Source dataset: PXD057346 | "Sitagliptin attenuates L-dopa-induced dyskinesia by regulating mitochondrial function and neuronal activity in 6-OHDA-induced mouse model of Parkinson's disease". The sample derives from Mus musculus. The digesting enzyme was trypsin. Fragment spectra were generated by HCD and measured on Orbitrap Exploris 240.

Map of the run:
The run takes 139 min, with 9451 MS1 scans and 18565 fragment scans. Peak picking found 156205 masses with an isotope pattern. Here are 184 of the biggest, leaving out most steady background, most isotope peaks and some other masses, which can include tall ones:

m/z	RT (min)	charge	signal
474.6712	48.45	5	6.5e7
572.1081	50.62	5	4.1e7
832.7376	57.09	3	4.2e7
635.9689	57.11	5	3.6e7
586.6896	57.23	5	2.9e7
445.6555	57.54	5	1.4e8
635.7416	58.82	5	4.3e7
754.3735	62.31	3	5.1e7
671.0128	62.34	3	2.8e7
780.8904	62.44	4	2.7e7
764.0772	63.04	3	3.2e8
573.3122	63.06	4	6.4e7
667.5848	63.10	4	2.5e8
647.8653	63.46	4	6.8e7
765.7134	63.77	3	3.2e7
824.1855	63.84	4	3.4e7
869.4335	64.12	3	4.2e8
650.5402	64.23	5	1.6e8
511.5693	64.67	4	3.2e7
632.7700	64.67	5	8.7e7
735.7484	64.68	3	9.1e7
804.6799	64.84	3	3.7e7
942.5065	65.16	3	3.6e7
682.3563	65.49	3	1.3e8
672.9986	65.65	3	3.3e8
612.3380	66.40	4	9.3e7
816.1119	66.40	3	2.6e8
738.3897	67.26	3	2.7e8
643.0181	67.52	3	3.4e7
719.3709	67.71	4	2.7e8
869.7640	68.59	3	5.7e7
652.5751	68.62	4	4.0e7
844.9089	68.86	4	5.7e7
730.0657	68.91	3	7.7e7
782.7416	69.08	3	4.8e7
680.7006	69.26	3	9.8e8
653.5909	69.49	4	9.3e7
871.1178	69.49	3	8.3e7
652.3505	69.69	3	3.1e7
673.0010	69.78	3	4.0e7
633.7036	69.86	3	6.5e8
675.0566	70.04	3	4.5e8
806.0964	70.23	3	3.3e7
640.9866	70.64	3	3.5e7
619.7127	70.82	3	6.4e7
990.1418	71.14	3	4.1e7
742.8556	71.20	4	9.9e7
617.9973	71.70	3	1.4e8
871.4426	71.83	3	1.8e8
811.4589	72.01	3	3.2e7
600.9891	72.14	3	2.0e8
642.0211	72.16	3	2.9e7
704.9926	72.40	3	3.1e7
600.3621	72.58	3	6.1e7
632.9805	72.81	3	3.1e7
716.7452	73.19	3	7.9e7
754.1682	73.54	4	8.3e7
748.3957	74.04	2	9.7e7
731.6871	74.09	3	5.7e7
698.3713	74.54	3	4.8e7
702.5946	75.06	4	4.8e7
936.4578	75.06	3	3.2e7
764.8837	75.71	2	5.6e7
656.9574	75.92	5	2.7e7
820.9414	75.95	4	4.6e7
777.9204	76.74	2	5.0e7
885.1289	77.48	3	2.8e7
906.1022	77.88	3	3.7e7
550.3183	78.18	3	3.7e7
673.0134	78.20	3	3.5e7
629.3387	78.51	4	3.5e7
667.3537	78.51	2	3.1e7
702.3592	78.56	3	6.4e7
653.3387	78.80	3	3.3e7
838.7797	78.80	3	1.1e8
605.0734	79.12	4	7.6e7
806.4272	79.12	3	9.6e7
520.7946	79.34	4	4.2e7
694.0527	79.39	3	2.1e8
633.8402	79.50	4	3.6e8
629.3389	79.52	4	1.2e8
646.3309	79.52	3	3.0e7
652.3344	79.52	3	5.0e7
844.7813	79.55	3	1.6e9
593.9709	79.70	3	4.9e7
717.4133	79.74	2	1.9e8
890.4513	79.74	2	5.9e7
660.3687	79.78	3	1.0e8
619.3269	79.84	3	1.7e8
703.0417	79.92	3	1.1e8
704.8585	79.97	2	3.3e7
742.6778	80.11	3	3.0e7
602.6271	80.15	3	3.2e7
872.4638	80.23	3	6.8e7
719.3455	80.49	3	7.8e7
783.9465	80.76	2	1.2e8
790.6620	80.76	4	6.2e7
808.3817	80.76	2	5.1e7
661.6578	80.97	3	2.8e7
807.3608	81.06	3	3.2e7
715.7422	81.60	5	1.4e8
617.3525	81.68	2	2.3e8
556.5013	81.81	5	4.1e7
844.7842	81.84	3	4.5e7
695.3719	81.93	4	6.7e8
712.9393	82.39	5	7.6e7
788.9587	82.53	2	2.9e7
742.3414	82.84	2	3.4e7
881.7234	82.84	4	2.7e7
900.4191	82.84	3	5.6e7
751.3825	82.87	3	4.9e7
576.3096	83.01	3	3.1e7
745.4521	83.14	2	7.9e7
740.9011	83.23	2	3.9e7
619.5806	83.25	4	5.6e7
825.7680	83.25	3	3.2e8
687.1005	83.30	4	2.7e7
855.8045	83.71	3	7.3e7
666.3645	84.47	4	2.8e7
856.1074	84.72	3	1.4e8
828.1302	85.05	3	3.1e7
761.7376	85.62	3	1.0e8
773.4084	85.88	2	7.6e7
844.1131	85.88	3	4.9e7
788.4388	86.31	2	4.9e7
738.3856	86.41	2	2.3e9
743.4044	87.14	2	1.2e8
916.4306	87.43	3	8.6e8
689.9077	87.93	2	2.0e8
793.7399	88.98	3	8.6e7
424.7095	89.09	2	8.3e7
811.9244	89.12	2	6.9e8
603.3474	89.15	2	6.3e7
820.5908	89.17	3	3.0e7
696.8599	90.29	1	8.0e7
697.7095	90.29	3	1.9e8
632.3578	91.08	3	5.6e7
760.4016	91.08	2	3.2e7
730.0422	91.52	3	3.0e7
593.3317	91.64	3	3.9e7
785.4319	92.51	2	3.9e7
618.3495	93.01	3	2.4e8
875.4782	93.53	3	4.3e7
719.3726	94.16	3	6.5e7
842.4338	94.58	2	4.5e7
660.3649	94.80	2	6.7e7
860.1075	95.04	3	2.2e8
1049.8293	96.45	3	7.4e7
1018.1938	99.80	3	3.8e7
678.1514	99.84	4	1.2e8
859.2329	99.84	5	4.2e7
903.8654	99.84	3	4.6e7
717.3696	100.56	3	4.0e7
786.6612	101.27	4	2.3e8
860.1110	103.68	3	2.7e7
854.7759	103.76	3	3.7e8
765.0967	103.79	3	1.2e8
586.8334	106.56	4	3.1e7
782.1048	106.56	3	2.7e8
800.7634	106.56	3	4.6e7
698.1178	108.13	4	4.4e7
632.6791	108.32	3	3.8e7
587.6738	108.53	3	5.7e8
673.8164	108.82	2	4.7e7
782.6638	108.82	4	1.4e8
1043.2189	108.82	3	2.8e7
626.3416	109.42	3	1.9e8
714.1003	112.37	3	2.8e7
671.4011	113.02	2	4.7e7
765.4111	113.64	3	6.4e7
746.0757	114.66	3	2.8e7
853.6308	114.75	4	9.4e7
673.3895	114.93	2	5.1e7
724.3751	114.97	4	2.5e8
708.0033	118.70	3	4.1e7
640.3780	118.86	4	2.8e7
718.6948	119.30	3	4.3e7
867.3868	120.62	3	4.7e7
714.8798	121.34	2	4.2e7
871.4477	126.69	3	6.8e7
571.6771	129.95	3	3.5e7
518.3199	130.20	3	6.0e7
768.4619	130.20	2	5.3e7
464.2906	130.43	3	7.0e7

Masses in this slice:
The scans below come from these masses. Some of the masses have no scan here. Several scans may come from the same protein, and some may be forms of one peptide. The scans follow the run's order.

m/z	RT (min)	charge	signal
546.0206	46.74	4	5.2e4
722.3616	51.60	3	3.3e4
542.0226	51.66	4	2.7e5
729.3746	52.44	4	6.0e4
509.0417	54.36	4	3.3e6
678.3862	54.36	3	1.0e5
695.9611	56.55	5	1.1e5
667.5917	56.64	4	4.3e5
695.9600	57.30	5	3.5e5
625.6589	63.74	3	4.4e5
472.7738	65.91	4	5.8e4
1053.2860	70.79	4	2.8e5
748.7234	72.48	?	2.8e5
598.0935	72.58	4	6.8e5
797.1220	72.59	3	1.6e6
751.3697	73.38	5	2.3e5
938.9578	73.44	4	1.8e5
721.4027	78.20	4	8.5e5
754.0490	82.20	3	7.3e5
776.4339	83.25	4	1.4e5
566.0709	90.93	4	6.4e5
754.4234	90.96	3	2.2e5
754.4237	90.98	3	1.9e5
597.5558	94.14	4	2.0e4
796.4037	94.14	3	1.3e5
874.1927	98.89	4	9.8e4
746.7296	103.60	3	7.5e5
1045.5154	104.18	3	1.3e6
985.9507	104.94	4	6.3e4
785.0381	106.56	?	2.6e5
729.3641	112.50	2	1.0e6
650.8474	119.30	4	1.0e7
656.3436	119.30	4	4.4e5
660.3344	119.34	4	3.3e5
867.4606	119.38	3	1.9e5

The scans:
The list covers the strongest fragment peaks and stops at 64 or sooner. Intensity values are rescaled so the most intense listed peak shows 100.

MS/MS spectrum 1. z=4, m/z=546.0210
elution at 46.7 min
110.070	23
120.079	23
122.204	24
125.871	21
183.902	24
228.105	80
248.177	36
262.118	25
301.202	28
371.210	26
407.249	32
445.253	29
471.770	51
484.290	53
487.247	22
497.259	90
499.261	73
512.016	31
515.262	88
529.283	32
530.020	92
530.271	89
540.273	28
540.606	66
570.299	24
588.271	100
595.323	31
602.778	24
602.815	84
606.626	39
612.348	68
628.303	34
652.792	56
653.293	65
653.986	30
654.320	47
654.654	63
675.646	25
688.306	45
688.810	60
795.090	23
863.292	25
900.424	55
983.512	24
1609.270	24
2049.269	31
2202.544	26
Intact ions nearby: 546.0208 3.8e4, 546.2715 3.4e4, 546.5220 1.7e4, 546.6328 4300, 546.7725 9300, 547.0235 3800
First choice: (tmt)-AM(ox)DEERFDEAIQLRGR, probability 90%
Protein: ATP-dependent 6-phosphofructokinase, liver type (Pfkl, P12382)
Peaks accounted for: {"y7++": 407.249, "y8++": 471.770, "y9++": 529.283, "y10++": 602.815, "y12+++": 497.259, "y13+++": 540.273, "b1+": 301.202, "y3-NH3+": 371.210, "y4-NH3+": 484.290, "y5-NH3+": 612.348, "b3-CH4SO+": 499.261, "b4-CH4SO+": 628.303, "precursor-CH4SO++++": 530.020, "immonium F": 120.079, "precursor-CH4SO++++ isotope": 530.271}

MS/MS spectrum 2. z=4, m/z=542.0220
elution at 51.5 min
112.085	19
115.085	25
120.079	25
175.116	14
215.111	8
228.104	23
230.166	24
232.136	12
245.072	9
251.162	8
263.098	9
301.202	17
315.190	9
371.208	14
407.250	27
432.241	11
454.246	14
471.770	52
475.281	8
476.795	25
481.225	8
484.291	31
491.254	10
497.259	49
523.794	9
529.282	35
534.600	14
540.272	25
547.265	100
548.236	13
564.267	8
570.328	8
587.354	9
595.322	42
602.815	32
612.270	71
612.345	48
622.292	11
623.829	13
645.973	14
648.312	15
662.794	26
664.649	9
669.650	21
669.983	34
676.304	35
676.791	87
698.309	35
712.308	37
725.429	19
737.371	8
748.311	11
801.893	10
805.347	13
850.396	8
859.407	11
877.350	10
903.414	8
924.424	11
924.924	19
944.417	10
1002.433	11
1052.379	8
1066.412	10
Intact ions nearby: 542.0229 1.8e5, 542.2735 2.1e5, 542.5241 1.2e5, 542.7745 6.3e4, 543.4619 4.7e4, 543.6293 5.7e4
Relative to scan 1, this peptide measures about 16.00 Da lighter. Shared peaks include that scan's b1+, y7++, y8++, y9++, y10++, y12+++ and y13+++.
First choice: (tmt)-AMDEERFDEAIQLRGR, probability 99%
Protein: ATP-dependent 6-phosphofructokinase, liver type (Pfkl, P12382)
Peaks accounted for: {"y1+": 175.116, "y2+": 232.136, "y4++": 251.162, "y5++": 315.190, "y7++": 407.250, "y8++": 471.770, "y9++": 529.282, "y10++": 602.815, "y11+++": 454.246, "y12+++": 497.259, "y13+++": 540.272, "y15+++": 622.292, "b1+": 301.202, "b2+": 432.241, "b3+": 547.265, "b4+": 676.304, "b5+": 805.347, "b6++": 481.225, "b8++": 612.270, "b9++": 676.791, "b10++": 712.308, "y2-NH3+": 215.111, "y3-NH3+": 371.208, "y4-NH3+": 484.291, "y5-NH3+": 612.345, "y6-NH3+": 725.429, "y15-NH3++": 924.424, "b6-NH3+": 944.417, "a4+": 648.312, "DE internal": 245.072, "FD internal": 263.098, "ERFD internal": 548.236, "immonium R-NH3": 112.085, "immonium F": 120.079, "cleaved tag": 230.166, "y15-NH3++ isotope": 924.924}

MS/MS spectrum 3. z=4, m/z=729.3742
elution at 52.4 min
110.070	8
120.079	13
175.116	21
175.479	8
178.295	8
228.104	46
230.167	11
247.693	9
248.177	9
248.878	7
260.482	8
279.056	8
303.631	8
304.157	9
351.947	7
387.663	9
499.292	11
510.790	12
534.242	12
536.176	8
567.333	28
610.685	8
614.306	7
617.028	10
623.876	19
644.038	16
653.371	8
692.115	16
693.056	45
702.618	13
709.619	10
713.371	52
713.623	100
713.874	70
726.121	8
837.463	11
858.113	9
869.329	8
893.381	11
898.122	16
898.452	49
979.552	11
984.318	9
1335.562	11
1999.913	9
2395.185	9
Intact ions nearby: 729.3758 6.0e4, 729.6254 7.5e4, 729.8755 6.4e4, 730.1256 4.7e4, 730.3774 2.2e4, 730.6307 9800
First choice: (tmt)-AK(tmt)TC(cam)TIILRGGAEQFM(ox)EETER, probability 90%
Protein: T-complex protein 1 subunit eta (Cct7, P80313)
Peaks accounted for: {"y1+": 175.116, "y2+": 304.157, "y4+": 534.242, "b5++": 510.790, "b6++": 567.333, "b7++": 623.876, "b13+++": 610.685, "b14++": 979.552, "b14+++": 653.371, "y7-CH4SO+": 893.381, "y12-CH4SO+": 1335.562, "precursor-CH4SO++++": 713.371, "immonium F": 120.079, "cleaved tag": 230.167, "precursor-CH4SO++++ isotope": 713.623, "precursor-CH4SO++++ 2nd isotope": 713.874}

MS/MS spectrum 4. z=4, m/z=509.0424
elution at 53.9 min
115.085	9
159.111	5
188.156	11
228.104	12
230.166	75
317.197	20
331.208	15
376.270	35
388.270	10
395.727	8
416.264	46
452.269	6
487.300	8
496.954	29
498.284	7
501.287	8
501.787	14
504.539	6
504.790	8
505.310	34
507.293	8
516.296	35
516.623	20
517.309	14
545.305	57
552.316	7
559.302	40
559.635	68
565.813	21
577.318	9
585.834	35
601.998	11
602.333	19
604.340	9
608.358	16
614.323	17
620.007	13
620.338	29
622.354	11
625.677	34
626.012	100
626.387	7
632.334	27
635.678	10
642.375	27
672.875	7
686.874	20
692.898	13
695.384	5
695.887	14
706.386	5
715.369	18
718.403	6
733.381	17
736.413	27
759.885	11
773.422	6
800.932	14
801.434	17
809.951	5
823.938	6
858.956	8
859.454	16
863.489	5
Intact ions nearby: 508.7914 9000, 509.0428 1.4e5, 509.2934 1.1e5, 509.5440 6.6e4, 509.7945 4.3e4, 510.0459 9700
First choice: (tmt)-SVESTLRQLEREK(tmt), probability 99%
Protein: Rho-associated protein kinase 2 (Rock2, P70336)
Peaks accounted for: {"y1+": 376.270, "y2+": 505.310, "y3++": 331.208, "y4++": 395.727, "y5++": 452.269, "y6++": 516.296, "y10+++": 496.954, "b1+": 317.197, "b2+": 416.264, "b3+": 545.305, "b4+": 632.334, "b5+": 733.381, "b7++": 501.787, "b8++": 565.813, "b9++": 622.354, "b10++": 686.874, "y2-H2O+": 487.300, "y4-NH3+": 773.422, "y6-H2O++": 507.293, "y7-NH3++": 585.834, "y8-NH3++": 642.375, "y9-NH3++": 692.898, "y10-NH3++": 736.413, "y11-NH3++": 800.932, "b4-H2O+": 614.323, "b5-H2O+": 715.369, "a2+": 388.270, "a3+": 517.309, "a4+": 604.340, "precursor-H2O++++": 504.539, "precursor-NH3++++": 504.790, "cleaved tag": 230.166, "y11-NH3++ isotope": 801.434}

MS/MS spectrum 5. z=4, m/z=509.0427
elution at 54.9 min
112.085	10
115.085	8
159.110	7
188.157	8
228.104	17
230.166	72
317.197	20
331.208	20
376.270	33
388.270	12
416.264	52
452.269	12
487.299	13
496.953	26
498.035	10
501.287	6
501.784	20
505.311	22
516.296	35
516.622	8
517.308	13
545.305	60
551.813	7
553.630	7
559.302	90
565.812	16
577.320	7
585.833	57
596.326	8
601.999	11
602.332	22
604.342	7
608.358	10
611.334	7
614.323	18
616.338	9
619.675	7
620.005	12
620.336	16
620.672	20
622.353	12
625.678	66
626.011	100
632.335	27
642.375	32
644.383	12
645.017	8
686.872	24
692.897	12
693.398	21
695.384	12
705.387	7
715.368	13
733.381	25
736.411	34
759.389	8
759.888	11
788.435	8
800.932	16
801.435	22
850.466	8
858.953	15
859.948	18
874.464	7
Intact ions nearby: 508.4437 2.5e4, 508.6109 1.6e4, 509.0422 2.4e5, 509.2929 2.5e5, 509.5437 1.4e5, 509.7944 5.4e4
The same precursor as scan 4. Shared peaks include that scan's b9++, b10++, y1+, y2+, y3++, y5++, y6++ and y10+++.
First choice: (tmt)-SVESTLRQLEREK(tmt), probability 99%
Protein: Rho-associated protein kinase 2 (Rock2, P70336)
Peaks accounted for: {"y1+": 376.270, "y2+": 505.311, "y3++": 331.208, "y5++": 452.269, "y6++": 516.296, "y10+++": 496.953, "b1+": 317.197, "b2+": 416.264, "b3+": 545.305, "b4+": 632.335, "b5+": 733.381, "b7++": 501.784, "b8++": 565.812, "b9++": 622.353, "b10++": 686.872, "y2-H2O+": 487.299, "y3-NH3+": 644.383, "y7-NH3++": 585.833, "y8-NH3++": 642.375, "y9-NH3++": 692.897, "y10-NH3++": 736.411, "y11-NH3++": 800.932, "y12-NH3++": 850.466, "b4-H2O+": 614.323, "b5-H2O+": 715.368, "a2+": 388.270, "a3+": 517.308, "a4+": 604.342, "a5+": 705.387, "immonium R-NH3": 112.085, "cleaved tag": 230.166, "y11-NH3++ isotope": 801.435}

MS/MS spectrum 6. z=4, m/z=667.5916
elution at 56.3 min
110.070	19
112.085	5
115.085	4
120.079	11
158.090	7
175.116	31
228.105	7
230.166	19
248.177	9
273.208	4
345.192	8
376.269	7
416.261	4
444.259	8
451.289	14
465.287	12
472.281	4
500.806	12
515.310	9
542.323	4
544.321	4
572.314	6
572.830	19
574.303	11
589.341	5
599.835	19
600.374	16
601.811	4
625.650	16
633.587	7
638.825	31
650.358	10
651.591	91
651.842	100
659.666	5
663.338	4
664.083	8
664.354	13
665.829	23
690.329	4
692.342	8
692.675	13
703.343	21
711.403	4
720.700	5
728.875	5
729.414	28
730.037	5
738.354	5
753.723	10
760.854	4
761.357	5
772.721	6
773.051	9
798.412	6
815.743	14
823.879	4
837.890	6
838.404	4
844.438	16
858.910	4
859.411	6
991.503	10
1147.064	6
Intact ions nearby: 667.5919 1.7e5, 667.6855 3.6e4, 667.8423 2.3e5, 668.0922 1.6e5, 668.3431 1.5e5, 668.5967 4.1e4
First choice: (tmt)-DVQK(tmt)AM(ox)DEERFDEAIQLR, probability 99%
Protein: ATP-dependent 6-phosphofructokinase, liver type (Pfkl, P12382)
Peaks accounted for: {"y1+": 175.116, "y5+": 600.374, "y6+": 729.414, "y7+": 844.438, "y8+": 991.503, "y9++": 574.303, "y10++": 638.825, "y11++": 703.343, "y12++": 760.854, "b1+": 345.192, "b2+": 444.259, "b3+": 572.314, "b4++": 465.287, "b5++": 500.806, "y1-NH3+": 158.090, "y6-H2O+": 711.403, "a3+": 544.321, "precursor-CH4SO++++": 651.591, "precursor-NH3++++": 663.338, "immonium R-NH3": 112.085, "immonium F": 120.079, "cleaved tag": 230.166, "precursor-CH4SO++++ isotope": 651.842, "y12++ isotope": 761.357}

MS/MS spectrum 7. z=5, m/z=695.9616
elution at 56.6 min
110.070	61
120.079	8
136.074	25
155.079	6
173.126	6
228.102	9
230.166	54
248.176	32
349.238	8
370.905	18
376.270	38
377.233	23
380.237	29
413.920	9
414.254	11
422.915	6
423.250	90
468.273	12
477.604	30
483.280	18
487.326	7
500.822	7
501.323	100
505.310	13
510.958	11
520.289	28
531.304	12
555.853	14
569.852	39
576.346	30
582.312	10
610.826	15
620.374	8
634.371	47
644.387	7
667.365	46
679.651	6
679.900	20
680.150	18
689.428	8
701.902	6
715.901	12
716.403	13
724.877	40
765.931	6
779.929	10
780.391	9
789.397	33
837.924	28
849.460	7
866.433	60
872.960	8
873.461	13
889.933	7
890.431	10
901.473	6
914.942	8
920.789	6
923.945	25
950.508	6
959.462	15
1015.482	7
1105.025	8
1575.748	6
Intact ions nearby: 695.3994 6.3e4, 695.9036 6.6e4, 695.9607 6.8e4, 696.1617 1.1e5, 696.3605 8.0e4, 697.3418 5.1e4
First choice: (tmt)-FPGIK(tmt)HEYQAN(deam)GPEDLNRTC(cam)IAEK(tmt), probability 99%
Protein: Destrin (Dstn, Q9R0P5)
Peaks accounted for: {"y1+": 376.270, "y2+": 505.310, "y3+": 576.346, "y4+": 689.428, "y5+": 849.460, "y6+": 950.508, "y8++": 610.826, "y9++": 667.365, "y10++": 724.877, "y11++": 789.397, "y12++": 837.924, "y13++": 866.433, "y14++": 923.945, "y15++": 959.462, "y17++": 1105.025, "b1+": 377.233, "b3+": 531.304, "b4+": 644.387, "b5++": 501.323, "b6++": 569.852, "b6+++": 380.237, "b7++": 634.371, "b7+++": 423.250, "b8++": 715.901, "b8+++": 477.604, "b9++": 779.929, "b9+++": 520.289, "b11++": 872.960, "b11+++": 582.312, "b12++": 901.473, "y11-H2O++": 780.391, "y14-H2O++": 914.942, "a1+": 349.238, "PG internal": 155.079, "immonium H": 110.070, "immonium F": 120.079, "immonium Y": 136.074, "cleaved tag": 230.166, "b8++ isotope": 716.403, "b11++ isotope": 873.461}

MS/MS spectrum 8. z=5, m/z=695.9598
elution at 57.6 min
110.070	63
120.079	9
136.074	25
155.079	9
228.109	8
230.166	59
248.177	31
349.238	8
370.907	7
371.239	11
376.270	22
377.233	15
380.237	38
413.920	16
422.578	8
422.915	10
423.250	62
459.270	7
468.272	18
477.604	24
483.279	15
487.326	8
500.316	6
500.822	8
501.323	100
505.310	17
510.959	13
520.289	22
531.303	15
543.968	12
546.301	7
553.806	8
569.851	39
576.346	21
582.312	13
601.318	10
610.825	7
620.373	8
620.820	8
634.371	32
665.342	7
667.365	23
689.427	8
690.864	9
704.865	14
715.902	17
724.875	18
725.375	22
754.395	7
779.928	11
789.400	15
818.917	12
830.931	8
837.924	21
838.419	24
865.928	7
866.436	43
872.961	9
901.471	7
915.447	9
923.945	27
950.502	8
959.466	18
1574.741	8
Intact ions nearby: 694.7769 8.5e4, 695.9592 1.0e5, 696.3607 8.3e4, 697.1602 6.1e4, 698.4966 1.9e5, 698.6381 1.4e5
Same precursor as scan 7. The peaks in common include scan 7's y8++, y9++, y10++, y11++, y12++, y13++, y14++ and y15++.
First choice: (tmt)-FPGIK(tmt)HEYQAN(deam)GPEDLNRTC(cam)IAEK(tmt), probability 99%
Protein: Destrin (Dstn, Q9R0P5)
Peaks accounted for: {"y1+": 376.270, "y2+": 505.310, "y3+": 576.346, "y4+": 689.427, "y6+": 950.502, "y7++": 553.806, "y8++": 610.825, "y9++": 667.365, "y10++": 724.875, "y11++": 789.400, "y12++": 837.924, "y13++": 866.436, "y14++": 923.945, "y15++": 959.466, "b1+": 377.233, "b3+": 531.303, "b5++": 501.323, "b6++": 569.851, "b6+++": 380.237, "b7++": 634.371, "b7+++": 423.250, "b8++": 715.902, "b8+++": 477.604, "b9++": 779.928, "b9+++": 520.289, "b10+++": 543.968, "b11++": 872.961, "b11+++": 582.312, "b12++": 901.471, "b12+++": 601.318, "a1+": 349.238, "PG internal": 155.079, "immonium H": 110.070, "immonium F": 120.079, "immonium Y": 136.074, "cleaved tag": 230.166, "y10++ isotope": 725.375, "y12++ isotope": 838.419}

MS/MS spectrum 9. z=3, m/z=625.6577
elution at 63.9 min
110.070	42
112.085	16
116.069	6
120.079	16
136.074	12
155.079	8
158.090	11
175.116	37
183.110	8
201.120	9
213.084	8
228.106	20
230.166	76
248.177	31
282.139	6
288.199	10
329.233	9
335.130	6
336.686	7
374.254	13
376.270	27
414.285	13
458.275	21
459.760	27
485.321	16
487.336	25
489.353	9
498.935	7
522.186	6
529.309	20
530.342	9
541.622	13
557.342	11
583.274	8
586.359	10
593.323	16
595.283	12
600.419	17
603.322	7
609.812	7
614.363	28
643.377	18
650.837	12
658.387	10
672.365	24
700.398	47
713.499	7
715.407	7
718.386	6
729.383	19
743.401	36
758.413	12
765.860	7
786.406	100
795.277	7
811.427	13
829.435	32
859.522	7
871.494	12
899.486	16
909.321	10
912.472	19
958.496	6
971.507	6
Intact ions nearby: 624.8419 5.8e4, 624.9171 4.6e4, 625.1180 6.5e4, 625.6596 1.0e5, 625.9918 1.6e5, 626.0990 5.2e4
First choice: (tmt)-VEVDGGIM(ox)EGGGQILR, probability 99%
Protein: RNA 3'-terminal phosphate cyclase (RtcA, Q9D7H3)
Peaks accounted for: {"y1+": 175.116, "y2+": 288.199, "y5+": 586.359, "y6+": 643.377, "y7+": 700.398, "y8+": 829.435, "b1+": 329.233, "b2+": 458.275, "b3+": 557.342, "b4+": 672.365, "b5+": 729.383, "b6+": 786.406, "b7+": 899.486, "y1-NH3+": 158.090, "y8-H2O+": 811.427, "y9-CH4SO+": 912.472, "a6+": 758.413, "a7+": 871.494, "immonium R-NH3": 112.085, "cleaved tag": 230.166}

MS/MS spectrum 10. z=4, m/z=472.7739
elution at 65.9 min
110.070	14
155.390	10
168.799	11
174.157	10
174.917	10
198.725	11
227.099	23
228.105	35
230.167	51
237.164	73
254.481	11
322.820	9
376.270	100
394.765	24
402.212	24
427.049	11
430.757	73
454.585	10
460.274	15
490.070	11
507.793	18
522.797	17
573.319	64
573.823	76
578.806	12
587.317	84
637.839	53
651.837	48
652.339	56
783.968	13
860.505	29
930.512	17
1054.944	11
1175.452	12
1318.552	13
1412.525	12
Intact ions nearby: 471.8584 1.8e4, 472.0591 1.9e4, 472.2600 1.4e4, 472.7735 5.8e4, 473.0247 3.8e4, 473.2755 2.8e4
First choice: (tmt)-VRIFDSPEELPK(tmt), probability 99%
Protein: Nuclear pore complex protein Nup214 (Nup214, Q80U93)
Peaks accounted for: {"y1+": 376.270, "y2++": 237.164, "b5+": 860.505, "b5++": 430.757, "b7++": 522.797, "b8++": 587.317, "b9++": 651.837, "b6-NH3+": 930.512, "b8-NH3++": 578.806, "PE internal": 227.099, "cleaved tag": 230.167, "b9++ isotope": 652.339}

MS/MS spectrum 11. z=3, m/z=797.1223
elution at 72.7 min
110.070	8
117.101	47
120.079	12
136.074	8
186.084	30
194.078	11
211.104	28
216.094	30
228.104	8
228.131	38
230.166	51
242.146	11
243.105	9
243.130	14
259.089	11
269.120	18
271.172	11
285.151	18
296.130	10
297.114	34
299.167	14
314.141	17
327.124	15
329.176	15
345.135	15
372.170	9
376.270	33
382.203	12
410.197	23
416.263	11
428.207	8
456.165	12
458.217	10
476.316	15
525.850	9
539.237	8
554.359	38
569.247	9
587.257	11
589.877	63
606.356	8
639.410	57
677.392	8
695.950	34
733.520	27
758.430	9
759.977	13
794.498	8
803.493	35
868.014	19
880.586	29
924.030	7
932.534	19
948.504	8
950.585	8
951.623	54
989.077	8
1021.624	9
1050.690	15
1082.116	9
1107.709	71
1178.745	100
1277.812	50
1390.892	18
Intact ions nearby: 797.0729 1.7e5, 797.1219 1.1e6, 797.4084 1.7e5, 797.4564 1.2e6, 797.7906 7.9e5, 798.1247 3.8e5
First choice: VQGGALEESQLVAGVAFK(tmt)K(tmt), probability 99%
Protein: T-complex protein 1 subunit eta (Cct7, P80313)
Peaks accounted for: {"y1+": 376.270, "y2+": 733.520, "y3+": 880.586, "y4+": 951.623, "y4++": 476.316, "y5+": 1050.690, "y5++": 525.850, "y6+": 1107.709, "y6++": 554.359, "y7+": 1178.745, "y7++": 589.877, "y8+": 1277.812, "y8++": 639.410, "y9+": 1390.892, "y9++": 695.950, "y10++": 759.977, "y11++": 803.493, "y12++": 868.014, "y13++": 932.534, "y14++": 989.077, "b2+": 228.131, "b3+": 285.151, "y13-NH3++": 924.030, "b2-NH3+": 211.104, "QG internal": 186.084, "SQ internal": 216.094, "QL internal": 242.146, "QGG internal": 243.105, "LE internal": 243.130, "EE internal": 259.089, "GGAL internal": 299.167, "QGGA internal": 314.141, "ESQ-H2O internal": 327.124, "SQL internal": 329.176, "ESQ internal": 345.135, "LEE internal": 372.170, "ESQL internal": 458.217, "immonium F": 120.079, "cleaved tag": 230.166}

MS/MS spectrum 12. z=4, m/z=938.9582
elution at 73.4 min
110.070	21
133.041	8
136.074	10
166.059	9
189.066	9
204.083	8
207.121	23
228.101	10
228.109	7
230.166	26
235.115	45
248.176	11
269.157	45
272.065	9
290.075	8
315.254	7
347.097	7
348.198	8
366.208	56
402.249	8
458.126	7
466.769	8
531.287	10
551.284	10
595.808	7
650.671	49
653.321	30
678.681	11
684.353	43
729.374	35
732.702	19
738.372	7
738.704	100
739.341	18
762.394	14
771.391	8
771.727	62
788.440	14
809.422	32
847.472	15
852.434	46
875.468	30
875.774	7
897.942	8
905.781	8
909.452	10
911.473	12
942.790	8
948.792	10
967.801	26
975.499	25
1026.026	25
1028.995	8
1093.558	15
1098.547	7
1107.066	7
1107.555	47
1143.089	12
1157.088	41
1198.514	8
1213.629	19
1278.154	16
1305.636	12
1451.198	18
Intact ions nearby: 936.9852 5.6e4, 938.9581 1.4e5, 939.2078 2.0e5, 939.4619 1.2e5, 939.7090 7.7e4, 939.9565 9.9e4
First choice: (tmt)-K(tmt)SEEEEDATK(tmt)DTYVIEC(cam)EGIGMANPHL, probability 99%
Protein: RNA 3'-terminal phosphate cyclase (RtcA, Q9D7H3)
Peaks accounted for: {"y2+": 269.157, "y3+": 366.208, "y5+": 551.284, "y7+": 739.341, "y8+": 852.434, "y9+": 909.452, "y11+": 1198.514, "b3++": 402.249, "b4++": 466.769, "b5++": 531.287, "b6++": 595.808, "b7+": 1305.636, "b7++": 653.321, "b11++": 975.499, "b11+++": 650.671, "b12++": 1026.026, "b12+++": 684.353, "b13++": 1107.555, "b13+++": 738.704, "b14++": 1157.088, "b14+++": 771.727, "b15++": 1213.629, "b15+++": 809.422, "b16++": 1278.154, "b17+++": 905.781, "b18+++": 948.792, "b19++": 1451.198, "b19+++": 967.801, "y3-H2O+": 348.198, "b13-H2O++": 1098.547, "GM internal": 189.066, "PH-CO internal": 207.121, "PH internal": 235.115, "EC(cam)-H2O internal": 272.065, "EC(cam) internal": 290.075, "C(cam)EG internal": 347.097, "immonium H": 110.070, "immonium C(cam)": 133.041, "immonium Y": 136.074, "cleaved tag": 230.166}

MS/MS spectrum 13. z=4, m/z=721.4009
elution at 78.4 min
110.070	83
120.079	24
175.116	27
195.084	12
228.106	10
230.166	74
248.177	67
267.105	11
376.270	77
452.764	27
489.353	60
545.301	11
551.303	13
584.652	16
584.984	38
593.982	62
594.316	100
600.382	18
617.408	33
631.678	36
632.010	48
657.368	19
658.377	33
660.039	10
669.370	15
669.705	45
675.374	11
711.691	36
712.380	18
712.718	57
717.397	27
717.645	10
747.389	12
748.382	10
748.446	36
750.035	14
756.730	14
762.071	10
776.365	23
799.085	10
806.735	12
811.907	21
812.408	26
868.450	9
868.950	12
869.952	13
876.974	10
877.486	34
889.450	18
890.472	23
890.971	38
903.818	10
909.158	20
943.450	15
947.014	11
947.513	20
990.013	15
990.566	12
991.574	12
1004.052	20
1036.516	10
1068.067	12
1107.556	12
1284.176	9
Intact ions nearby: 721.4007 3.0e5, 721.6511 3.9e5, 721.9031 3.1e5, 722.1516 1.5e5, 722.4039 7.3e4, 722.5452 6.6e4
First choice: (tmt)-AMK(tmt)DEEK(tmt)MEILEMQLK(tmt), probability 99%
Protein: Tropomyosin alpha-4 chain (Tpm4, Q6IRU2)
Peaks accounted for: {"y1+": 376.270, "y2+": 489.353, "y3+": 617.408, "y4+": 748.446, "y5+": 877.486, "y6+": 990.566, "b4++": 452.764, "b9++": 890.472, "b9+++": 593.982, "b10++": 947.014, "b10+++": 631.678, "b11+++": 669.370, "b12++": 1068.067, "b12+++": 712.380, "y3-NH3+": 600.382, "cleaved tag": 230.166, "b9+++ isotope": 594.316, "b10+++ isotope": 632.010, "b9++ isotope": 890.971, "b10++ isotope": 947.513, "y6+ isotope": 991.574}

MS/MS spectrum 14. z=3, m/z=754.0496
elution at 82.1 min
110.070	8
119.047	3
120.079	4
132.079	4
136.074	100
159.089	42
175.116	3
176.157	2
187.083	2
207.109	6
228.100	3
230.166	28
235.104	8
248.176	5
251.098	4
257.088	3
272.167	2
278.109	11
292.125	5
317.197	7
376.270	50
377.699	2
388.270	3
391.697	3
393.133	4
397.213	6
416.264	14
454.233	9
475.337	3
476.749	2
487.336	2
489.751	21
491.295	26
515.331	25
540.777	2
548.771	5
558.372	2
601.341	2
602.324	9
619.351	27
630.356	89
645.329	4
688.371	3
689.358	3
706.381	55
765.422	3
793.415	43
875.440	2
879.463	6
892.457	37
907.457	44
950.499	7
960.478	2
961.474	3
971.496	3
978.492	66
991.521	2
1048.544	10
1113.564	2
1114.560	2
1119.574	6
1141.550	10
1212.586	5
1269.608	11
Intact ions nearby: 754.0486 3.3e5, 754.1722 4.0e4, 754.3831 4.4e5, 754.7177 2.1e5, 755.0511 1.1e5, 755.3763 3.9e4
First choice: (tmt)-SVVDYNAYAGVWSQDK(tmt), probability 99%
Protein: YTH domain-containing family protein 3 (Ythdf3, Q8BYK6)
Peaks accounted for: {"y1+": 376.270, "y2+": 491.295, "y3+": 619.351, "y4+": 706.381, "y5+": 892.457, "y6+": 991.521, "y7+": 1048.544, "y8+": 1119.574, "b1+": 317.197, "b2+": 416.264, "b3+": 515.331, "b4+": 630.356, "b5+": 793.415, "b6+": 907.457, "b7+": 978.492, "b8+": 1141.550, "b9+": 1212.586, "b10+": 1269.608, "y3-H2O+": 601.341, "y3-NH3+": 602.324, "y4-H2O+": 688.371, "y4-NH3+": 689.358, "b7-H2O+": 960.478, "b7-NH3+": 961.474, "a2+": 388.270, "a3+": 487.336, "a5+": 765.422, "a6+": 879.463, "a7+": 950.499, "a8+": 1113.564, "AY-CO internal": 207.109, "AY internal": 235.104, "YN internal": 278.109, "YAG internal": 292.125, "DYN internal": 393.133, "immonium Y": 136.074, "immonium W": 159.089, "cleaved tag": 230.166, "a8+ isotope": 1114.560}

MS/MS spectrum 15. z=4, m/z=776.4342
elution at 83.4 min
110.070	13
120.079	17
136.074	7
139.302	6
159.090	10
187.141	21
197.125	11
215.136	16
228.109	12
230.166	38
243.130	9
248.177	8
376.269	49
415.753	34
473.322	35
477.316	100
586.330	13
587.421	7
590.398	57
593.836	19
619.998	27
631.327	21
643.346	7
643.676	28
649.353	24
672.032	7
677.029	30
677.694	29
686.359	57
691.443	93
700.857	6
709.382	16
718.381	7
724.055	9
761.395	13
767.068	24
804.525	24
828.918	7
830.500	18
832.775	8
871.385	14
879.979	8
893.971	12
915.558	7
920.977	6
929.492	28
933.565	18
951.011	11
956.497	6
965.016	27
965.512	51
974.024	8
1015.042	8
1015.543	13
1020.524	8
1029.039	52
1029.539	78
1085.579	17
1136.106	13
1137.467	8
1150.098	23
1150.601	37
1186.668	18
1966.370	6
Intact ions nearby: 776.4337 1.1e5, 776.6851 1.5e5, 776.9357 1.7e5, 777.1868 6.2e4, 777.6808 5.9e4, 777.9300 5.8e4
First choice: (tmt)-K(tmt)QDLQDERDSLAAQLEITLTK(tmt), probability 99%
Protein: Rho-associated protein kinase 2 (Rock2, P70336)
Peaks accounted for: {"y1+": 376.269, "y2+": 477.316, "y3+": 590.398, "y4+": 691.443, "y5+": 804.525, "y6+": 933.565, "b1+": 587.421, "b3+": 830.500, "b3++": 415.753, "b6+": 1186.668, "b6++": 593.836, "b11++": 893.971, "b12++": 929.492, "b12+++": 619.998, "b13++": 965.016, "b13+++": 643.676, "b14++": 1029.039, "b14+++": 686.359, "b15++": 1085.579, "b15+++": 724.055, "b16++": 1150.098, "b16+++": 767.068, "y6-H2O+": 915.558, "b7-H2O++": 649.353, "b10-NH3++": 828.918, "b12-NH3++": 920.977, "b13-NH3++": 956.497, "b14-NH3++": 1020.524, "IT-CO internal": 187.141, "IT-H2O internal": 197.125, "IT internal": 215.136, "LE internal": 243.130, "cleaved tag": 230.166, "b13++ isotope": 965.512, "b14++ isotope": 1029.539, "b16++ isotope": 1150.601}

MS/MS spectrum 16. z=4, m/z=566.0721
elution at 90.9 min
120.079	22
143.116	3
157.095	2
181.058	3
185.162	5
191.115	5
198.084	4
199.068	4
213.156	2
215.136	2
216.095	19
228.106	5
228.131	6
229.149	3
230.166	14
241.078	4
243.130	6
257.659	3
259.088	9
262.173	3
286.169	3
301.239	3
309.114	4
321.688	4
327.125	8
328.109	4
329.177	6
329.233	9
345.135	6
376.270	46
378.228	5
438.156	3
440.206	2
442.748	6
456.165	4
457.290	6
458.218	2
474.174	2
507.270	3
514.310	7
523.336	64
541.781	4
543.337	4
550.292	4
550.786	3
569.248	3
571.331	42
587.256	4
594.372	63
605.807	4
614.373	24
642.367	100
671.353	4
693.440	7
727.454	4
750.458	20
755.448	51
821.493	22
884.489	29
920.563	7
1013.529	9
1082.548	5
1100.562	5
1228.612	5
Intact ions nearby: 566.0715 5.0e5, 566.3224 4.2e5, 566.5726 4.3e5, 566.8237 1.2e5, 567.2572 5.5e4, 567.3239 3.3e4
First choice: (tmt)-VQGGALEESQLVAGVAFK(tmt), probability 99%
Protein: T-complex protein 1 subunit eta (Cct7, P80313)
Peaks accounted for: {"y1+": 376.270, "y2+": 523.336, "y2++": 262.173, "y3+": 594.372, "y4+": 693.440, "y5+": 750.458, "y6+": 821.493, "y7+": 920.563, "b1+": 329.233, "b2+": 457.290, "b3+": 514.310, "b4+": 571.331, "b5+": 642.367, "b6+": 755.448, "b7+": 884.489, "b8+": 1013.529, "b9+": 1100.562, "b10+": 1228.612, "b9-H2O+": 1082.548, "a1+": 301.239, "a4+": 543.337, "a5+": 614.373, "a6+": 727.454, "GV internal": 157.095, "LV-CO internal": 185.162, "SQ-H2O internal": 198.084, "LV internal": 213.156, "LE-CO internal": 215.136, "SQ internal": 216.095, "VAG internal": 228.131, "EE-H2O internal": 241.078, "LE internal": 243.130, "EE internal": 259.088, "ESQ-H2O internal": 327.125, "SQL internal": 329.177, "ESQ internal": 345.135, "ESQL internal": 458.218, "EESQ internal": 474.174, "immonium F": 120.079, "cleaved tag": 230.166}

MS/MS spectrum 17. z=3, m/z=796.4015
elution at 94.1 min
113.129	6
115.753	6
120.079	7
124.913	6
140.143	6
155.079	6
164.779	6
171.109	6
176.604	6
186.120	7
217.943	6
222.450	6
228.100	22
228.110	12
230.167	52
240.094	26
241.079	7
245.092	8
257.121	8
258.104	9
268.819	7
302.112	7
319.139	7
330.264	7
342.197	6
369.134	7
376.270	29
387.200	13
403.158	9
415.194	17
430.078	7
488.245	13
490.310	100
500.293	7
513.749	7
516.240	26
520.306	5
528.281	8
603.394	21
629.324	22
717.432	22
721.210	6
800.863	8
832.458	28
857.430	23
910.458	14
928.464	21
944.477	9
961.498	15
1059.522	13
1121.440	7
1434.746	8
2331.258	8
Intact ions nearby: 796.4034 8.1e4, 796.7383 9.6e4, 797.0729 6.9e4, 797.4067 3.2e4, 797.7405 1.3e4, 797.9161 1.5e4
First choice: TPM(ox)GIILDALEQQEDNINK(tmt), probability 95%
Protein: PRA1 family protein 3 (Arl6ip5, Q8R5J9)
Peaks accounted for: {"y1+": 376.270, "y2+": 490.310, "y3+": 603.394, "y4+": 717.432, "y5+": 832.458, "y6+": 961.498, "b4+": 403.158, "b5+": 516.240, "b6+": 629.324, "b8+": 857.430, "b9+": 928.464, "y6-NH3+": 944.477, "b9-H2O+": 910.458, "a2+": 171.109, "a5+": 488.245, "EQ-H2O internal": 240.094, "PM(ox) internal": 245.092, "QQ internal": 257.121, "EQ internal": 258.104, "PM(ox)G internal": 302.112, "ILD internal": 342.197, "PM(ox)GI internal": 415.194, "PM(ox)GII internal": 528.281, "cleaved tag": 230.167}

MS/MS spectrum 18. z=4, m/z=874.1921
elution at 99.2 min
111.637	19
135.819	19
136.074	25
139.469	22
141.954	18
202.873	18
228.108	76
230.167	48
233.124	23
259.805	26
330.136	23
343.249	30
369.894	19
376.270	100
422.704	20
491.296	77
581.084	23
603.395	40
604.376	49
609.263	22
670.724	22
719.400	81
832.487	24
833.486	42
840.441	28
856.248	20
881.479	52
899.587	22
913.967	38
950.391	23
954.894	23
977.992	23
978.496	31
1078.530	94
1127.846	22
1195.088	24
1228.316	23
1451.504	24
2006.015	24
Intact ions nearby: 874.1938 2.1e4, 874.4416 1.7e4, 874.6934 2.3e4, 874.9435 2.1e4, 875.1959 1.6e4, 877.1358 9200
First choice: (tmt)-ILFYDSEQDK(tmt)EQSNPYM(ox)VLDIDK(tmt), probability 90%
Protein: Rho-associated protein kinase 2 (Rock2, P70336)
Peaks accounted for: {"y1+": 376.270, "y2+": 491.296, "y3+": 604.376, "y4+": 719.400, "y5+": 832.487, "b1+": 343.249, "b3+": 603.395, "b5+": 881.479, "b11++": 913.967, "b12++": 977.992, "b14++": 1078.530, "b10-H2O++": 840.441, "QSN internal": 330.136, "immonium Y": 136.074, "cleaved tag": 230.167, "b12++ isotope": 978.496}

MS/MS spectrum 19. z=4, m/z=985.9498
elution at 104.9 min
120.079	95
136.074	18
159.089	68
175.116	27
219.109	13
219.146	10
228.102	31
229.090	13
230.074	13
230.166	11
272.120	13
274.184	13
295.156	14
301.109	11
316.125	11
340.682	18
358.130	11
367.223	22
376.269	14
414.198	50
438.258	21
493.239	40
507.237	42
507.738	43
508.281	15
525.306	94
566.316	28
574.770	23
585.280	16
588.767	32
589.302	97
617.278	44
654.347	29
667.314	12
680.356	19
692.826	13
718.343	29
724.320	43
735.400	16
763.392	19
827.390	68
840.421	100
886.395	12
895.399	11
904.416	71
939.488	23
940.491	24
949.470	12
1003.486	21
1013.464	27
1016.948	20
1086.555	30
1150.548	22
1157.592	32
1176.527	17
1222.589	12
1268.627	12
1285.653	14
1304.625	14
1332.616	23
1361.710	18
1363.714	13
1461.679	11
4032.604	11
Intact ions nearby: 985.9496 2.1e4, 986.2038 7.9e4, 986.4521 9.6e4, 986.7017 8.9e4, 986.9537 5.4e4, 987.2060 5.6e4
First choice: (tmt)-HAQGGM(ox)WYGVDINNENIADNFQAFVWEPAM(ox)VR, probability 90%
Protein: T-complex protein 1 subunit eta (Cct7, P80313)
Peaks accounted for: {"y1+": 175.116, "y2+": 274.184, "y5+": 589.302, "y5++": 295.156, "y6+": 718.343, "y7+": 904.416, "y8+": 1003.486, "y9+": 1150.548, "b1+": 367.223, "b2+": 438.258, "b3+": 566.316, "b5+": 680.356, "b5++": 340.682, "b6+": 827.390, "b6++": 414.198, "b7+": 1013.464, "b7++": 507.237, "b8+": 1176.527, "b8++": 588.767, "b9++": 617.278, "b10+": 1332.616, "b11++": 724.320, "y5-CH4SO+": 525.306, "y6-CH4SO+": 654.347, "y7-CH4SO+": 840.421, "y8-CH4SO+": 939.488, "y8-H2O++": 493.239, "y9-CH4SO+": 1086.555, "y10-CH4SO+": 1157.592, "y11-CH4SO+": 1285.653, "b6-CH4SO+": 763.392, "b7-CH4SO+": 949.470, "b14-NH3++": 886.395, "a10+": 1304.625, "AF internal": 219.109, "NN internal": 229.090, "DN internal": 230.074, "GVD internal": 272.120, "ADN internal": 301.109, "WE internal": 316.125, "NNE internal": 358.130, "immonium F": 120.079, "immonium Y": 136.074, "immonium W": 159.089, "cleaved tag": 230.166, "b7++ isotope": 507.738, "y8-CH4SO+ isotope": 940.491}

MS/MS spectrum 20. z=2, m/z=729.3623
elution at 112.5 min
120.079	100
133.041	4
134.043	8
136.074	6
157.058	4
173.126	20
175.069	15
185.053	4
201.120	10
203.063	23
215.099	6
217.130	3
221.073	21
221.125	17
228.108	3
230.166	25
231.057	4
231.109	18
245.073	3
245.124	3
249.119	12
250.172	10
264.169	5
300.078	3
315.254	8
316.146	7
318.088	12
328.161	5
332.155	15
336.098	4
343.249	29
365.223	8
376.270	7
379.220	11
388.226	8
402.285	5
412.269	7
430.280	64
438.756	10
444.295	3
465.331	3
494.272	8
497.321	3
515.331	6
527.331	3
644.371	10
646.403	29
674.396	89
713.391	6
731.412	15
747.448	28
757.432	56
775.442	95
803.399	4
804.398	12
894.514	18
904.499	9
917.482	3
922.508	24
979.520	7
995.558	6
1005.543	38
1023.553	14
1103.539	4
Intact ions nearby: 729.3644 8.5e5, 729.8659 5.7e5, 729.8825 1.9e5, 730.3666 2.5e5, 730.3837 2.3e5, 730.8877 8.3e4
First choice: (tmt)-LSPFTFTVDSD, probability 99%
Protein: V-type proton ATPase subunit a (Tcirg1, Q91W06)
Peaks accounted for: {"y1+": 134.043, "y2+": 221.073, "y3+": 336.098, "b1+": 343.249, "b2+": 430.280, "b3+": 527.331, "b4+": 674.396, "b5+": 775.442, "b6+": 922.508, "b7+": 1023.553, "y2-H2O+": 203.063, "y3-H2O+": 318.088, "b2-H2O+": 412.269, "b5-H2O+": 757.432, "b6-H2O+": 904.499, "b7-H2O+": 1005.543, "a1+": 315.254, "a2+": 402.285, "a4+": 646.403, "a5+": 747.448, "a6+": 894.514, "a7+": 995.558, "TV-CO internal": 173.126, "TV internal": 201.120, "VD internal": 215.099, "PF-CO internal": 217.130, "FT-CO internal": 221.125, "FT-H2O internal": 231.109, "PF internal": 245.124, "FT internal": 249.119, "TVD internal": 316.146, "SPF internal": 332.155, "immonium F": 120.079, "cleaved tag": 230.166}

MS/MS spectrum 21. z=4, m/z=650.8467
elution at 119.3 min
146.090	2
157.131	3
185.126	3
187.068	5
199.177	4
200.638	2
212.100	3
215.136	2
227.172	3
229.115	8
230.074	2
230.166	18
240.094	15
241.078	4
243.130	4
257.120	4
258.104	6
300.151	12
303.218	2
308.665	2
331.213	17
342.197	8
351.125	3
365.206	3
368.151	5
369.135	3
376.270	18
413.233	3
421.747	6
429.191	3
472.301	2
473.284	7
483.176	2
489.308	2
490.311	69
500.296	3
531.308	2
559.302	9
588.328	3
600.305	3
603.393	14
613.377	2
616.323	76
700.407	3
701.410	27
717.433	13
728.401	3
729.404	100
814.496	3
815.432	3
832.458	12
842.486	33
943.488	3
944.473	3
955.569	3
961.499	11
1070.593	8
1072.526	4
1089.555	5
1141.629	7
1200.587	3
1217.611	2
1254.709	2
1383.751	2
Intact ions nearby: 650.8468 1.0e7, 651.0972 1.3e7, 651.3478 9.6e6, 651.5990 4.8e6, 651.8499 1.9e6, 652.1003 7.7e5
Relative to scan 17, this peptide measures about 213.18 Da heavier. The peaks in common include scan 17's y1+, y2+, y3+, y4+, y5+ and y6+. Moved by the same mass: that scan's b4+ to 616.323, b5+ to 729.404, b6+ to 842.486, b8+ to 1070.593, b9+ to 1141.629.
First choice: (tmt)-TPMGIILDALEQQEDNINK(tmt), probability 99%
Protein: PRA1 family protein 3 (Arl6ip5, Q8R5J9)
Peaks accounted for: {"y1+": 376.270, "y2+": 490.311, "y3+": 603.393, "y4+": 717.433, "y5+": 832.458, "y6+": 961.499, "y7+": 1089.555, "y8+": 1217.611, "b1+": 331.213, "b3+": 559.302, "b4+": 616.323, "b5+": 729.404, "b6+": 842.486, "b7+": 955.569, "b8+": 1070.593, "b9+": 1141.629, "b10+": 1254.709, "b11+": 1383.751, "y2-H2O+": 472.301, "y2-NH3+": 473.284, "y4-NH3+": 700.407, "y5-NH3+": 815.432, "y6-H2O+": 943.488, "y6-NH3+": 944.473, "y7-NH3+": 1072.526, "y8-NH3+": 1200.587, "y8-H2O++": 600.305, "a1+": 303.218, "a3+": 531.308, "a4+": 588.328, "a5+": 701.410, "a6+": 814.496, "AL-CO internal": 157.131, "AL internal": 185.126, "DA internal": 187.068, "II-CO internal": 199.177, "LE-CO internal": 215.136, "II internal": 227.172, "LD internal": 229.115, "DN internal": 230.074, "EQ-H2O internal": 240.094, "LE internal": 243.130, "QQ internal": 257.120, "EQ internal": 258.104, "LDA internal": 300.151, "ILD internal": 342.197, "ILDA internal": 413.233, "DALE internal": 429.191, "cleaved tag": 230.166}

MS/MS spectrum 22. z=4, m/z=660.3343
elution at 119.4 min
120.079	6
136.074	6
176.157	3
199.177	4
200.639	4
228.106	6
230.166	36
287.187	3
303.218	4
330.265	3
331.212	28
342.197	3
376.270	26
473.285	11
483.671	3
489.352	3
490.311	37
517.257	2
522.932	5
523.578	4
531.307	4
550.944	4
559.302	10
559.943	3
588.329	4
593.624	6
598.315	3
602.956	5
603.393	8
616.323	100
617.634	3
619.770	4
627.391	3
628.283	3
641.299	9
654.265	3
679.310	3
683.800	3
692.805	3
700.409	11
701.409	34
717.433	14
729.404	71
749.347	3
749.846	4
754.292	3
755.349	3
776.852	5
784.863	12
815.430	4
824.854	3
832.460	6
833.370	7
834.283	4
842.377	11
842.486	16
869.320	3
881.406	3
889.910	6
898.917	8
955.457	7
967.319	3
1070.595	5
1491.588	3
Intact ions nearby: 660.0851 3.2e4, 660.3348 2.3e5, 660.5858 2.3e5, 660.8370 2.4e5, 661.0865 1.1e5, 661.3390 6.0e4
Compared with scan 21, this peptide measures about 37.95 Da heavier. Shared peaks include scan 21's b5+, b6+, b8+, y1+, y2+, y3+, y4+ and y5+.
First choice: (tmt)-TPMGIILDALEQQEDNINK(tmt) with a calcium ion in place of two protons (+37.947 Da) (unlocalised), probability 90%
Protein: PRA1 family protein 3 (Arl6ip5, Q8R5J9)
Peaks accounted for: {"y1+": 376.270, "y2+": 490.311, "y3+": 603.393, "y4+": 717.433, "y5+": 832.460, "y8++": 628.283, "y9++": 692.805, "y10++": 749.347, "y11++": 784.863, "y12++": 842.377, "y13++": 898.917, "y14++": 955.457, "b1+": 331.212, "b3+": 559.302, "b4+": 616.323, "b5+": 729.404, "b6+": 842.486, "b8+": 1070.595, "y2-NH3+": 473.285, "y4-NH3+": 700.409, "y5-NH3+": 815.430, "y8-NH3++": 619.770, "y9-H2O++": 683.800, "y12-H2O++": 833.370, "y13-H2O++": 889.910, "b4-H2O+": 598.315, "a1+": 303.218, "a3+": 531.307, "a4+": 588.329, "a5+": 701.409, "ILD internal": 342.197, "cleaved tag": 230.166, "y10++ isotope": 749.846}

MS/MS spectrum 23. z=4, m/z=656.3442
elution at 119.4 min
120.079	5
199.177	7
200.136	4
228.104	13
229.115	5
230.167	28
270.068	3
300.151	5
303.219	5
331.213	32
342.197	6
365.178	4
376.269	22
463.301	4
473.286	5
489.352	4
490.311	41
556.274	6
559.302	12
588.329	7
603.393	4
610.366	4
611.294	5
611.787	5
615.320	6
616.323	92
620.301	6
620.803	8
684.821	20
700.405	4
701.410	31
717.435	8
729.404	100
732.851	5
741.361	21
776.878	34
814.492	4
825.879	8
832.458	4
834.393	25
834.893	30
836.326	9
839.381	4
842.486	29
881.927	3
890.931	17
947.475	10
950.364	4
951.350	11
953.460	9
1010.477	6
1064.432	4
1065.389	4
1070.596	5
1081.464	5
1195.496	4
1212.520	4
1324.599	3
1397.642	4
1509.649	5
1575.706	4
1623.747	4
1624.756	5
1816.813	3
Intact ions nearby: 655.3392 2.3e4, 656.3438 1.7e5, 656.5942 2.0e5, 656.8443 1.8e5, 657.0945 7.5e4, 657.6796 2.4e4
Compared with scan 21, this peptide measures about 21.99 Da heavier. The peaks in common include scan 21's b5+, b6+, b8+, y1+, y2+, y3+, y4+ and y5+.
First choice: (tmt)-TPMGIILDALEQQEDNINK(tmt) + a sodium ion in place of a proton (+21.982 Da) (site open), probability 90%
Protein: PRA1 family protein 3 (Arl6ip5, Q8R5J9)
Peaks accounted for: {"y1+": 376.269, "y2+": 490.311, "y3+": 603.393, "y4+": 717.435, "y5+": 832.458, "y7++": 556.274, "y8++": 620.301, "y9++": 684.821, "y10++": 741.361, "y11++": 776.878, "y12++": 834.393, "y13++": 890.931, "y14++": 947.475, "b1+": 331.213, "b3+": 559.302, "b4+": 616.323, "b5+": 729.404, "b6+": 842.486, "b8+": 1070.596, "y2-NH3+": 473.286, "y4-NH3+": 700.405, "y8-H2O++": 611.294, "y8-NH3++": 611.787, "y10-NH3++": 732.851, "y12-NH3++": 825.879, "y13-H2O++": 881.927, "a1+": 303.219, "a4+": 588.329, "a5+": 701.410, "a6+": 814.492, "LD internal": 229.115, "LDA internal": 300.151, "ILD internal": 342.197, "cleaved tag": 230.167, "y8++ isotope": 620.803, "y12++ isotope": 834.893}

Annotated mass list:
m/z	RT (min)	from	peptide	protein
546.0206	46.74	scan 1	(tmt)-AM(ox)DEERFDEAIQLRGR	Pfkl
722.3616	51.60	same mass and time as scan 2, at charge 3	(tmt)-AMDEERFDEAIQLRGR	Pfkl
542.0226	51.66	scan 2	(tmt)-AMDEERFDEAIQLRGR	Pfkl
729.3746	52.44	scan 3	(tmt)-AK(tmt)TC(cam)TIILRGGAEQFM(ox)EETER	Cct7
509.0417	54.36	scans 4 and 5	(tmt)-SVESTLRQLEREK(tmt)	Rock2
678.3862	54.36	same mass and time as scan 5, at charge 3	(tmt)-SVESTLRQLEREK(tmt)	Rock2
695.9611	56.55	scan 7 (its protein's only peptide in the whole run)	(tmt)-FPGIK(tmt)HEYQAN(deam)GPEDLNRTC(cam)IAEK(tmt)	Dstn (rests on one peptide)
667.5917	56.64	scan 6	(tmt)-DVQK(tmt)AM(ox)DEERFDEAIQLR	Pfkl
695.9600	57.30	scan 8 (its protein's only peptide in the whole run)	(tmt)-FPGIK(tmt)HEYQAN(deam)GPEDLNRTC(cam)IAEK(tmt)	Dstn (rests on one peptide)
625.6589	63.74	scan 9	(tmt)-VEVDGGIM(ox)EGGGQILR	RtcA
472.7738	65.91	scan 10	(tmt)-VRIFDSPEELPK(tmt)	Nup214
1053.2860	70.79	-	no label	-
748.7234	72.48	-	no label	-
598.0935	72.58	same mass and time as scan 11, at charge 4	VQGGALEESQLVAGVAFK(tmt)K(tmt)	Cct7
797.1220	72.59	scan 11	VQGGALEESQLVAGVAFK(tmt)K(tmt)	Cct7
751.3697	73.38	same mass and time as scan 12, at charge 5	(tmt)-K(tmt)SEEEEDATK(tmt)DTYVIEC(cam)EGIGMANPHL	RtcA
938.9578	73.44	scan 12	(tmt)-K(tmt)SEEEEDATK(tmt)DTYVIEC(cam)EGIGMANPHL	RtcA
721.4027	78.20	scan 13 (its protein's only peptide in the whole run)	(tmt)-AMK(tmt)DEEK(tmt)MEILEMQLK(tmt)	Tpm4 (rests on one peptide)
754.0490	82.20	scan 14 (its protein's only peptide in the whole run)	(tmt)-SVVDYNAYAGVWSQDK(tmt)	Ythdf3 (rests on one peptide)
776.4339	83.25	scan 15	(tmt)-K(tmt)QDLQDERDSLAAQLEITLTK(tmt)	Rock2
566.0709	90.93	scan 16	(tmt)-VQGGALEESQLVAGVAFK(tmt)	Cct7
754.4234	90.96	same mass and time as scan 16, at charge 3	(tmt)-VQGGALEESQLVAGVAFK(tmt)	Cct7
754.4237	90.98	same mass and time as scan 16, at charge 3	(tmt)-VQGGALEESQLVAGVAFK(tmt)	Cct7
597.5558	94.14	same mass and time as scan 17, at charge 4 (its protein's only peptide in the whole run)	TPM(ox)GIILDALEQQEDNINK(tmt)	Arl6ip5 (rests on one peptide)
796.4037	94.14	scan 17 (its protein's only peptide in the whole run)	TPM(ox)GIILDALEQQEDNINK(tmt)	Arl6ip5 (rests on one peptide)
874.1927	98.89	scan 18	(tmt)-ILFYDSEQDK(tmt)EQSNPYM(ox)VLDIDK(tmt)	Rock2
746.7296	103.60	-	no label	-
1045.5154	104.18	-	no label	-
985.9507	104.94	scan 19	(tmt)-HAQGGM(ox)WYGVDINNENIADNFQAFVWEPAM(ox)VR	Cct7
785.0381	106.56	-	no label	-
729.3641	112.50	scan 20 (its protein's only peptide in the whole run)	(tmt)-LSPFTFTVDSD	Tcirg1 (rests on one peptide)
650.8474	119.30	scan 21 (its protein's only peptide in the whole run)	(tmt)-TPMGIILDALEQQEDNINK(tmt)	Arl6ip5 (rests on one peptide)
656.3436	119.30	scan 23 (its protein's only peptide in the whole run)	(tmt)-TPMGIILDALEQQEDNINK(tmt) with a sodium ion in place of a proton (+21.982 Da); the site is not settled	Arl6ip5 (rests on one peptide)
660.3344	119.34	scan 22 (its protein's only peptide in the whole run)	(tmt)-TPMGIILDALEQQEDNINK(tmt), carrying a calcium ion in place of two protons (+37.947 Da) at an undetermined site	Arl6ip5 (rests on one peptide)
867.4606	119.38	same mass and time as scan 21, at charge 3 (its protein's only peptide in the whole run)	(tmt)-TPMGIILDALEQQEDNINK(tmt)	Arl6ip5 (rests on one peptide)

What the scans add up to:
- Scans 1, 2 and 6: 2 peptides of ATP-dependent 6-phosphofructokinase, liver type (Pfkl, P12382). These scans cover residues 357-376 of its 780 residues.
- Scans 3, 11, 16 and 19: 4 peptides of T-complex protein 1 subunit eta (Cct7, P80313). These scans cover residues 200-218, 367-387 and 468-499 of its 544 residues.
- Scans 4, 5, 15 and 18: 3 peptides of Rho-associated protein kinase 2 (Rock2, P70336). These scans cover residues 493-505, 901-921 and 1182-1204 of its 1388 residues.
- Scans 9 and 12: 2 peptides of RNA 3'-terminal phosphate cyclase (RtcA, Q9D7H3). These scans cover residues 6-21 and 340-366 of its 366 residues.